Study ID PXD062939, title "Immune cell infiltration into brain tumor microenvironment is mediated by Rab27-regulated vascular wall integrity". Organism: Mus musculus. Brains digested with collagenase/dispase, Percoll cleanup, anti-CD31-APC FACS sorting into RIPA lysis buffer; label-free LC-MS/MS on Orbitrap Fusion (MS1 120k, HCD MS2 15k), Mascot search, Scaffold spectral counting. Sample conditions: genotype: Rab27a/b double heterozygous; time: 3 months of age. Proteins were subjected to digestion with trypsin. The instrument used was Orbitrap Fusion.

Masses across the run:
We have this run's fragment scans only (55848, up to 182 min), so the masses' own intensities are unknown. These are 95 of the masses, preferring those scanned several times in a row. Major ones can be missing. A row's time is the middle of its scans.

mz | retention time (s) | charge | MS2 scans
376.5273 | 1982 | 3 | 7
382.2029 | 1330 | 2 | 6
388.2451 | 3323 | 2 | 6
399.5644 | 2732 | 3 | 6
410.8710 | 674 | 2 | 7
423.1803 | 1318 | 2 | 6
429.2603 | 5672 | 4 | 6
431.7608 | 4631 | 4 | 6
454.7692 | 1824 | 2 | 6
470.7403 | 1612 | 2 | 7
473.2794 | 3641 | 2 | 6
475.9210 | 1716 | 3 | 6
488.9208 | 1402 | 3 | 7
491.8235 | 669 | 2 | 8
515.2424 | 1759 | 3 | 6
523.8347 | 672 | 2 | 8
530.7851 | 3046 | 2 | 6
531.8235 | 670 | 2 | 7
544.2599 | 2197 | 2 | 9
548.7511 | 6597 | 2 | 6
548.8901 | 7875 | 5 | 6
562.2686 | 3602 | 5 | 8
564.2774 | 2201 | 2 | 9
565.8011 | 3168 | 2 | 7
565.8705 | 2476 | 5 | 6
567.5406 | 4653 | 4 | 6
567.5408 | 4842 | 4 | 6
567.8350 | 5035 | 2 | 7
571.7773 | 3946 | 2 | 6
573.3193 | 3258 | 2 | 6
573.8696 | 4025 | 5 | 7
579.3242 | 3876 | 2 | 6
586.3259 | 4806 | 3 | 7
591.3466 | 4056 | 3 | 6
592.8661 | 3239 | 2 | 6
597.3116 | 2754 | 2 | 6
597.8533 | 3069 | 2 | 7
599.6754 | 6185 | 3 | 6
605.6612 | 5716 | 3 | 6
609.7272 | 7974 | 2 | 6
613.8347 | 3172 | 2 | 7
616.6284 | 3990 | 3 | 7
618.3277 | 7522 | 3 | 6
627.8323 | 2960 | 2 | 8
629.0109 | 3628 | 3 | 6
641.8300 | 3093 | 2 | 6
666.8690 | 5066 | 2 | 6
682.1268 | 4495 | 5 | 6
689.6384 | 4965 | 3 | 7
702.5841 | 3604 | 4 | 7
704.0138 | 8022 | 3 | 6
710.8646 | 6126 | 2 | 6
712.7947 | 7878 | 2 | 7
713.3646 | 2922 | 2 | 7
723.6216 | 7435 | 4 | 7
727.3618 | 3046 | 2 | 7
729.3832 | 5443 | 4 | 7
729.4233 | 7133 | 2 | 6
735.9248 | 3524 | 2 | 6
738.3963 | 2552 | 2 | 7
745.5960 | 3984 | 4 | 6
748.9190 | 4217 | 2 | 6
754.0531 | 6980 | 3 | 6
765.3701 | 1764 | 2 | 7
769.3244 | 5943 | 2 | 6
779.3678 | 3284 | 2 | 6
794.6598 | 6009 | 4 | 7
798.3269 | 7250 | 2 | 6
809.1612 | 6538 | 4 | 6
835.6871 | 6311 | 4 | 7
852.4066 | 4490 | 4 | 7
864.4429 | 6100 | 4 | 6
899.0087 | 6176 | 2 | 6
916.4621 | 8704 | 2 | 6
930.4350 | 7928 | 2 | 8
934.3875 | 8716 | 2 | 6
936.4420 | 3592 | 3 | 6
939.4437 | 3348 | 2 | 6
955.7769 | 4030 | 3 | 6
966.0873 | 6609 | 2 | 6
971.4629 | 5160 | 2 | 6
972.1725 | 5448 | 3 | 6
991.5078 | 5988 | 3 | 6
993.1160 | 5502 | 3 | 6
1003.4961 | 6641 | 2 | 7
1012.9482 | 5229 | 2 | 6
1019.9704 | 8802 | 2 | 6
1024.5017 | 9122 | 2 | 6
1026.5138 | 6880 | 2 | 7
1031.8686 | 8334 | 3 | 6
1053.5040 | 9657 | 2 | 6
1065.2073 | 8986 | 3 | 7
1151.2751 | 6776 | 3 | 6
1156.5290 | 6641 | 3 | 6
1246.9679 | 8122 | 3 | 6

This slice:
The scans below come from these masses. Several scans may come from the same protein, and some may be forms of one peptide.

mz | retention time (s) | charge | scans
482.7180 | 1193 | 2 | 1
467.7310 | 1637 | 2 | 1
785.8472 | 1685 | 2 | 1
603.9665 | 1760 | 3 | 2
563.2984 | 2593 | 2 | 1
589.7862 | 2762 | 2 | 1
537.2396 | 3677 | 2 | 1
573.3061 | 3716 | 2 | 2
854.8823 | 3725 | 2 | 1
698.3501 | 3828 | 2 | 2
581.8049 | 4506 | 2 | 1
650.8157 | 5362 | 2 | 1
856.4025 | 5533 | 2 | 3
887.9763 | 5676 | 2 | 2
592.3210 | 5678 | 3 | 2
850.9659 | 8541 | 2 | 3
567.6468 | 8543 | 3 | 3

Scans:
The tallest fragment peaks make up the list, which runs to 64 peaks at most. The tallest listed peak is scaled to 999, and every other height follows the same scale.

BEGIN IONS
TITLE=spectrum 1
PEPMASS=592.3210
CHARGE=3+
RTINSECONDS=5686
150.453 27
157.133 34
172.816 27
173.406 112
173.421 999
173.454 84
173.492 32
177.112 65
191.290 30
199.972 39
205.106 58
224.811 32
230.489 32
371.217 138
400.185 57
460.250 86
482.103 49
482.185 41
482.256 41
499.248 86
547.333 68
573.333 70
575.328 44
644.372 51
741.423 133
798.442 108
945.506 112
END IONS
Fragment ions: a2 157.133, y7^2 371.217, y4 460.250, internal PSSQV 499.248, y5 573.333, y6 644.372, y7 741.423, y8 798.442, y9 945.506
Plausible peptides: {"LAPSSQVFFGPALDAVR": "highly likely, 90%"}
Source protein: Endothelial cell-selective adhesion molecule (Esam, Q925F2)

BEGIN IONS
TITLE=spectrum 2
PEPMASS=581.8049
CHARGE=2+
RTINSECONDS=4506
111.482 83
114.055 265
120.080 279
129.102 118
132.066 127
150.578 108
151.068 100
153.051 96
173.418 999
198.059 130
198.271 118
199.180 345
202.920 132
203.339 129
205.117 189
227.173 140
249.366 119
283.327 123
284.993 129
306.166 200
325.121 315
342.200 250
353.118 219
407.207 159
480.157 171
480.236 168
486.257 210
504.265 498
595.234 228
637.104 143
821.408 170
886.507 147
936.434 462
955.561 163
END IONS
Fragment ions: y1-H2O 129.102, a2 199.180, b2 227.173, b3 342.200, y5 595.234, y7 821.408, y8 936.434
Plausible peptides: {"ILDILGETC[+58.0055]K": "highly likely, 90%"}
Source protein: Scaffold attachment factor B1 (Safb, D3YXK2) (or a close relative)

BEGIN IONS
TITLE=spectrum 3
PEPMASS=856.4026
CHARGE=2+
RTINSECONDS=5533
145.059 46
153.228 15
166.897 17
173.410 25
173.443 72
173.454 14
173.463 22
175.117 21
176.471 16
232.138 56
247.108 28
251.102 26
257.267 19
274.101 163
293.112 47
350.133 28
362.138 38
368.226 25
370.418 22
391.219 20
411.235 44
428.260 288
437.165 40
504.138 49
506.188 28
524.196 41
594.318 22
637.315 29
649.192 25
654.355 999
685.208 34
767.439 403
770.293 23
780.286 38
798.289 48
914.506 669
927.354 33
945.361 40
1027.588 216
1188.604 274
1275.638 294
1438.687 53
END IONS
Fragment ions: b2 145.059, y1 175.117, y2 232.138, internal YS 251.102, b3 274.101, internal EY 293.112, internal GEY 350.133, internal SC[+58.0055]I 362.138, y4-NH3 411.235, y4 428.260, b4 437.165, b5-H2O 506.188, b5 524.196, y6 654.355, b6 685.208, y7 767.439, b7-H2O 780.286, b7 798.289, y8 914.506, b8-H2O 927.354, b8 945.361, y9 1027.588, y10 1188.604, y11 1275.638, y12 1438.687
Plausible peptides: {"SGEYSC[+58.0055]IFLPEPVGR": "highly likely, 90%"}
Source protein: Basigin (Bsg, P18572)

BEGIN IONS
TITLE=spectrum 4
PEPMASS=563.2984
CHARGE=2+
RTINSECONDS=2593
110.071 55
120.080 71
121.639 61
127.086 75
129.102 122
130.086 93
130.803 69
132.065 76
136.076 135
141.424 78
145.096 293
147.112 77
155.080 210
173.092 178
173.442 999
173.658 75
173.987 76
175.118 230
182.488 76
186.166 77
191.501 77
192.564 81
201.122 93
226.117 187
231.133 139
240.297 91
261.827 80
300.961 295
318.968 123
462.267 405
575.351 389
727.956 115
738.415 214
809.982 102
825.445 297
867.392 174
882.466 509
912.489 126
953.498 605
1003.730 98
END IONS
Fragment ions: immonium Y 136.076, a2 145.096, b2-H2O 155.080, b2 173.092, y1 175.118, internal IS 201.122, b3-H2O 226.117, y4 462.267, y5 575.351, y6 738.415, y7 825.445, y8 882.466, y9 953.498
Plausible peptides: {"ATAGSYISSLR": "almost certain, 99%"}
Source protein: Proteasome subunit beta type-8 (Psmb8, P28063)

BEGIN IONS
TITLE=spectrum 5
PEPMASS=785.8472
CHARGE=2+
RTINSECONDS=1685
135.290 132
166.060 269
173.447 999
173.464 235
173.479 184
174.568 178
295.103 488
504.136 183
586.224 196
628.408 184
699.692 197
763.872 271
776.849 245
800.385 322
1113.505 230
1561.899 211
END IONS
Fragment ions: b1 166.060, b2 295.103, b4 586.224, parent-H2O^2 776.849, y7 800.385
Plausible peptides: {"(fo)-HEYQANGPEDLNR": "less likely, 35%"}
Source protein: Destrin (Dstn, Q9R0P5), if the peptide is right

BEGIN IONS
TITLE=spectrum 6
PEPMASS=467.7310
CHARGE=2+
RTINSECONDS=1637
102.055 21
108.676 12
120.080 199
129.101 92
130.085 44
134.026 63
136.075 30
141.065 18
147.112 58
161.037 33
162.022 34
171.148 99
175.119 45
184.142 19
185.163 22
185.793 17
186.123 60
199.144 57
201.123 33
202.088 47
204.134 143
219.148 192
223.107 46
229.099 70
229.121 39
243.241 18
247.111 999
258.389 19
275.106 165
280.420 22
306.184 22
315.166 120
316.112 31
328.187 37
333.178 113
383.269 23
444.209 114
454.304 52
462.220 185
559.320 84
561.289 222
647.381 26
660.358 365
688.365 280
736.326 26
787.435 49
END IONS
Fragment ions: immonium E 102.055, y1-H2O 129.101, y1-NH3 130.085, a1 134.026, y1 147.112, internal VV-CO 171.148, y2-H2O 186.123, internal VV 199.144, internal VE-CO 201.123, y2 204.134, internal VE 229.121, a2 247.111, b2 275.106, y3-H2O 315.166, internal EEG 316.112, internal VVE 328.187, y3 333.178, y4-H2O 444.209, y4 462.220, y5 561.289, y6 660.358
Plausible peptides: {"C[+58.0055]IVVEEGK": "highly likely, 90%"}
Source protein: Destrin (Dstn, Q9R0P5)

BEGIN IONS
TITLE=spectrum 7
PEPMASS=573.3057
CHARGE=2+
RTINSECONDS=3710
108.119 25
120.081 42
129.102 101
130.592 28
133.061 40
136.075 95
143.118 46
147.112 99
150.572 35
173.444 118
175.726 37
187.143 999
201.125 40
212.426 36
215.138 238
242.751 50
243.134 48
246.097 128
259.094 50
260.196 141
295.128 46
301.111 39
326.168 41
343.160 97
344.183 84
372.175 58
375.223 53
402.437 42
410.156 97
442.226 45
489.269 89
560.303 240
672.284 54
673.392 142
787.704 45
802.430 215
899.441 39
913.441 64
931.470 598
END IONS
Fragment ions: y1-H2O 129.102, y1 147.112, a2 187.143, b2 215.138, internal LE 243.134, internal EE 259.094, y2 260.196, b3-H2O 326.168, internal NDI 343.160, b3 344.183, internal LEE 372.175, y3 375.223, y4 489.269, y5 560.303, y6 673.392, y7 802.430, y8 931.470
Plausible peptides: {"TLEELANDIK": "almost certain, 99%"}
Source protein: Endothelial cell-selective adhesion molecule (Esam, Q925F2)

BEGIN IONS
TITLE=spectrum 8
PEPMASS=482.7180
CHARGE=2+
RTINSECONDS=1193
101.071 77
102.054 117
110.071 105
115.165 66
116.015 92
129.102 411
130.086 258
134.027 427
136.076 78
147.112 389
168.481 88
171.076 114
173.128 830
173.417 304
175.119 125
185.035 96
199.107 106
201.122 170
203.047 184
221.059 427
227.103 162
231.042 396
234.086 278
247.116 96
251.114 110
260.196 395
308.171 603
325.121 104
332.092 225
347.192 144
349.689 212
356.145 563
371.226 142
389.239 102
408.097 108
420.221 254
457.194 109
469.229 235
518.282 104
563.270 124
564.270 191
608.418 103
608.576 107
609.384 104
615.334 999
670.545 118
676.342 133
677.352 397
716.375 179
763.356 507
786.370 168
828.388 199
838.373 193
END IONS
Fragment ions: immonium E 102.054, y1-H2O 129.102, y1-NH3 130.086, a1 134.027, y1 147.112, a2 221.059, b2-H2O 231.042, y2 260.196, y5^2 308.171, b3-H2O 332.092, y6-H2O^2 349.689, internal PEE 356.145, y3-H2O 371.226, y3 389.239, internal TPEE 457.194, internal PEEI 469.229, y4 518.282, y5 615.334, y6 716.375
Plausible peptides: {"C[+58.0055]STPEEIK": "highly likely, 90%"}
Source protein: Destrin (Dstn, Q9R0P5)

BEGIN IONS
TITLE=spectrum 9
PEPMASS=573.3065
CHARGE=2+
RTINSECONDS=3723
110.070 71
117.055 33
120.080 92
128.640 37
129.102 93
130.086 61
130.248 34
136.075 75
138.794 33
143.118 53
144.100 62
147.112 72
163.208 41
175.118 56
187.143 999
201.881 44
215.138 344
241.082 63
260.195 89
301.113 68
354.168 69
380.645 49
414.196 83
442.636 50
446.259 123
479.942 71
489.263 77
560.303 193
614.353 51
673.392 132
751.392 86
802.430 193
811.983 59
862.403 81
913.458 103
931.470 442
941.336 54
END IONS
The same precursor as scan 7 and at about the same time. Recurring here: scan 7's b2, y1, y2, y4, y5, y6, y7 and y8.
Fragment ions: y1-H2O 129.102, y1-NH3 130.086, y1 147.112, a2 187.143, b2 215.138, y2 260.195, internal AND 301.113, internal LAND 414.196, y4 489.263, y5 560.303, y6 673.392, y7 802.430, y8-H2O 913.458, y8 931.470
Plausible peptides: {"TLEELANDIK": "almost certain, 99%"}
Source protein: Endothelial cell-selective adhesion molecule (Esam, Q925F2)

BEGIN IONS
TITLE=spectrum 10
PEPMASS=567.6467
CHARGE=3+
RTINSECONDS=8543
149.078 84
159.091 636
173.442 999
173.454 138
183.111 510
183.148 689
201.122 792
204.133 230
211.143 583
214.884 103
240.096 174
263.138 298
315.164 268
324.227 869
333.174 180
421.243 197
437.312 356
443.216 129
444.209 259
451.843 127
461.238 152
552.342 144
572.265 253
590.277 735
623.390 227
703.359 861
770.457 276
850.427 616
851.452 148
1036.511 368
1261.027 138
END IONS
Fragment ions: immonium W 159.091, internal PI-CO 183.148, a2 201.122, y2 204.133, internal PI 211.143, y3-H2O 315.164, internal PIL 324.227, y3 333.174, b4-H2O 421.243, internal PILI 437.312, y4-NH3 444.209, y4 461.238, b5 552.342, y5-H2O 572.265, y5 590.277, internal PILIW 623.390, y6 703.359, internal PILIWF 770.457, y7 850.427, y8 1036.511
Plausible peptides: {"EVPILIWFLEQEGK": "almost certain, 99%"}
Source protein: Endothelial cell-selective adhesion molecule (Esam, Q925F2)

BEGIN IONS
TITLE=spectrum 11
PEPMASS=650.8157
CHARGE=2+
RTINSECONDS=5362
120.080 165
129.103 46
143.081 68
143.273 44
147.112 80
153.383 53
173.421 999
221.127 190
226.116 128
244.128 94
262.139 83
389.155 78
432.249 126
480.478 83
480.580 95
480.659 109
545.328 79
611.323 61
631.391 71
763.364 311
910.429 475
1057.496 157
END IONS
Fragment ions: immonium F 120.080, y1-H2O 129.103, b2 143.081, y1 147.112, b3-H2O 226.116, b3 244.128, y2 262.139, y4 432.249, y5 545.328, y7 763.364, y8 910.429, y9 1057.496
Plausible peptides: {"AATFFGC[+58.0055]IGIDK": "highly likely, 90%"}
Source protein: Adenosine kinase (Adk, P55264)

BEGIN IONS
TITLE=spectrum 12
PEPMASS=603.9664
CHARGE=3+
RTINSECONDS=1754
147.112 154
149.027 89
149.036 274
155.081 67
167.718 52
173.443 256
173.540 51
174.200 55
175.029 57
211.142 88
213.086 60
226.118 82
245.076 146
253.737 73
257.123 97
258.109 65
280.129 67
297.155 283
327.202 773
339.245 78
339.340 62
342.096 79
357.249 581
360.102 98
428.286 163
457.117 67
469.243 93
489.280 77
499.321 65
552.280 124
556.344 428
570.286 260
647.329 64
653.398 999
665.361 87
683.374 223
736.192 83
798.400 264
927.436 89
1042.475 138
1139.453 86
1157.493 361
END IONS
Fragment ions: y1 147.112, internal PG 155.081, internal PL 211.142, internal PD 213.086, b4-H2O^2 226.118, internal DE 245.076, internal PGAA 297.155, y7^2 327.202, internal DED-H2O 342.096, y3 357.249, internal DED 360.102, y4 428.286, b4 469.243, y5 499.321, b5-H2O 552.280, y6 556.344, b5 570.286, y7 653.398, b6-H2O 665.361, b6 683.374, b7 798.400, b8 927.436, b9 1042.475, b10 1157.493
Plausible peptides: {"KPDQTLDEDDPGAAPLK": "almost certain, 99%"}
Source protein: Basigin (Bsg, P18572)

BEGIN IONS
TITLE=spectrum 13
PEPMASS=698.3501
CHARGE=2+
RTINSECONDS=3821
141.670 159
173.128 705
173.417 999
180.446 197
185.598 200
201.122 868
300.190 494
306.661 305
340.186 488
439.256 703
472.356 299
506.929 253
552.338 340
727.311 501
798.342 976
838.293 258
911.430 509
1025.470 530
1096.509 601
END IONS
Fragment ions: a2 173.128, b2 201.122, b3 300.190, y6 727.311, y7 798.342, y8 911.430, y9 1025.470, y10 1096.509
Plausible peptides: {"SLVANLAAANC[+58.0055]YK": "highly likely, 90%"}
Source protein: Adenosine kinase (Adk, P55264)

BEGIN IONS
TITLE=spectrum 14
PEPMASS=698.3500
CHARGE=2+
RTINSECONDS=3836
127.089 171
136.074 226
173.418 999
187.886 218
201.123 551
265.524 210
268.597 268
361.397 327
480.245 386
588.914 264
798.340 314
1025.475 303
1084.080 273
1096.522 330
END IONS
Same precursor as scan 13 and at about the same time. The peaks in common include scan 13's b2, y7, y9 and y10.
Fragment ions: immonium Y 136.074, b2 201.123, y7 798.340, y9 1025.475, y10 1096.522
Plausible peptides: {"SLVANLAAANC[+58.0055]YK": "highly likely, 90%"}
Source protein: Adenosine kinase (Adk, P55264)

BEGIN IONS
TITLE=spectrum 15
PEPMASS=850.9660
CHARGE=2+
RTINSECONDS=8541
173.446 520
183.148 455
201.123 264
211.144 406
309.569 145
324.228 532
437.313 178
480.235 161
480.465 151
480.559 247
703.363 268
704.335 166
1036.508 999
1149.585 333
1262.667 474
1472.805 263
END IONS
Fragment ions: internal PI-CO 183.148, a2 201.123, internal PI 211.144, internal PIL 324.228, internal PILI 437.313, y6 703.363, y8 1036.508, y9 1149.585, y10 1262.667, y12 1472.805
Plausible peptides: {"EVPILIWFLEQEGK": "highly likely, 90%"}
Source protein: Endothelial cell-selective adhesion molecule (Esam, Q925F2)

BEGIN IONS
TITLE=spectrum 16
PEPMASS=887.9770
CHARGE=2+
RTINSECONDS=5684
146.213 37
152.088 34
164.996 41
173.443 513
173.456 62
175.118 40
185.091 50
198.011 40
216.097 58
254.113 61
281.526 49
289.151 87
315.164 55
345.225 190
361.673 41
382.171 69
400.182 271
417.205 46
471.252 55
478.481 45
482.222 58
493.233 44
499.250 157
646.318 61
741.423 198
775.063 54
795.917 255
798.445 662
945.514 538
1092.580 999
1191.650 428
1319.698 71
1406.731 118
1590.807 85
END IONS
Same neutral mass as scan 1, at another charge and at about the same time. Recurring here: scan 1's y7, y8 and y9.
Fragment ions: y1 175.118, internal PS 185.091, internal SQ 216.097, internal SQV 315.164, y3 345.225, internal PSSQ 400.182, internal PSSQV 499.250, internal PSSQVF 646.318, y7 741.423, y15^2 795.917, y8 798.445, y9 945.514, y10 1092.580, y11 1191.650, y12 1319.698, y13 1406.731, y15 1590.807
Plausible peptides: {"LAPSSQVFFGPALDAVR": "almost certain, 99%"}
Source protein: Endothelial cell-selective adhesion molecule (Esam, Q925F2)

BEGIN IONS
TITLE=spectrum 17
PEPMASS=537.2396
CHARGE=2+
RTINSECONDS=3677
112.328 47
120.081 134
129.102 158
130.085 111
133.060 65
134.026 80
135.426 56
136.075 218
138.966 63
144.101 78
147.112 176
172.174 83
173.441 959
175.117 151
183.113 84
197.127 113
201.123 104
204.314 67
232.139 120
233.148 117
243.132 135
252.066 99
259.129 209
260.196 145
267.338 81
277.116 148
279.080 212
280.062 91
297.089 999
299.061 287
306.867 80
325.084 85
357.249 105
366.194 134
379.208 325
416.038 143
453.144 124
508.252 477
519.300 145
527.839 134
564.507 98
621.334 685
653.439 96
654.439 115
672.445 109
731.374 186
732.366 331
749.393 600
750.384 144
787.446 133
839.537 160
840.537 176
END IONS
Fragment ions: immonium F 120.081, a1 134.026, immonium Y 136.075, y1 175.117, y2 232.139, internal LE 243.132, internal EF 277.116, a2 297.089, b2 325.084, y6-H2O^2 366.194, y3 379.208, b3 453.144, y4 508.252, y5 621.334, y6-NH3 732.366, y6 749.393
Plausible peptides: {"C[+58.0055]YQLEFGR": "highly likely, 90%"}
Source protein: Annexin A7 (Anxa7, Q07076)

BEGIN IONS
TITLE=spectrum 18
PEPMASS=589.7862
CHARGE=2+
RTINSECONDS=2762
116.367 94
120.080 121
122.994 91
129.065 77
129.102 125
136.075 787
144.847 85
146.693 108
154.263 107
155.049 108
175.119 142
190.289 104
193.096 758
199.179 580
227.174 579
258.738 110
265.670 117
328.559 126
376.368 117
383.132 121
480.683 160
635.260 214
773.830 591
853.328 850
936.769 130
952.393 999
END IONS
Fragment ions: y1 175.119, a2 199.179, b2 227.174, y5 635.260, y7 853.328, y8 952.393
Plausible peptides: {"LLVSMC[+58.0055]QGNR": "highly likely, 90%"}
Source protein: Annexin A7 (Anxa7, Q07076)

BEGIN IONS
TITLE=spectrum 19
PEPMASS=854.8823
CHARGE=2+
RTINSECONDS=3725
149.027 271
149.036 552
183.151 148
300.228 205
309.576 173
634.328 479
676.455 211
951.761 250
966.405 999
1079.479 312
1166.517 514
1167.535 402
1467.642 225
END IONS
Fragment ions: y5 634.328, y8 966.405, y9 1079.479, y10 1166.517
Plausible peptides: {"AGIDGESIGNC[+58.0055]PFSQR": "highly likely, 90%"}
Source protein: Chloride intracellular channel protein 5 (Clic5, Q8BXK9)

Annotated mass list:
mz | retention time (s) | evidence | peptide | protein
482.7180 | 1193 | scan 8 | C[+58.0055]STPEEIK | Dstn
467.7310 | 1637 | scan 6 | C[+58.0055]IVVEEGK | Dstn
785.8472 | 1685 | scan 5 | (fo)-HEYQANGPEDLNR (only a guess) | Dstn, if the peptide is right
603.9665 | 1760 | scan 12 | KPDQTLDEDDPGAAPLK | Bsg
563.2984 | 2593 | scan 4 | ATAGSYISSLR | Psmb8
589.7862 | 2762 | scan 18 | LLVSMC[+58.0055]QGNR | Anxa7
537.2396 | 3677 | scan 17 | C[+58.0055]YQLEFGR | Anxa7
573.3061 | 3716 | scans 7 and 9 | TLEELANDIK | Esam
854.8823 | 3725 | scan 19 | AGIDGESIGNC[+58.0055]PFSQR | Clic5
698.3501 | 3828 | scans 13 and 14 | SLVANLAAANC[+58.0055]YK | Adk
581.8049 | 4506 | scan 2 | ILDILGETC[+58.0055]K | Safb (or a close relative)
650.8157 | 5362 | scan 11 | AATFFGC[+58.0055]IGIDK | Adk
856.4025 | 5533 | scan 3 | SGEYSC[+58.0055]IFLPEPVGR | Bsg
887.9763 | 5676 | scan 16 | LAPSSQVFFGPALDAVR | Esam
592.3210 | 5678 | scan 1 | LAPSSQVFFGPALDAVR | Esam
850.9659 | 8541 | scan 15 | EVPILIWFLEQEGK | Esam
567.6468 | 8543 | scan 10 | EVPILIWFLEQEGK | Esam

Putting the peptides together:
- Scans 1, 7, 9, 10, 15 and 16: 3 peptides of Endothelial cell-selective adhesion molecule (Esam, Q925F2). These scans cover residues 69-82, 193-209 and 280-289 of its 394 residues.
- Scans 3 and 12: 2 peptides of Basigin (Bsg, P18572). These scans cover residues 198-212 and 354-370 of its 389 residues.
- Scans 6 and 8: 2 peptides of Destrin (Dstn, Q9R0P5). These scans cover residues 23-30 and 46-53 of its 165 residues. Scan 5 may belong here too.
- Scans 11, 13 and 14: 2 peptides of Adenosine kinase (Adk, P55264). These scans cover residues 99-110 and 149-161 of its 361 residues.
- Scans 17 and 18: 2 peptides of Annexin A7 (Anxa7, Q07076). These scans cover residues 273-280 and 297-306 of its 463 residues.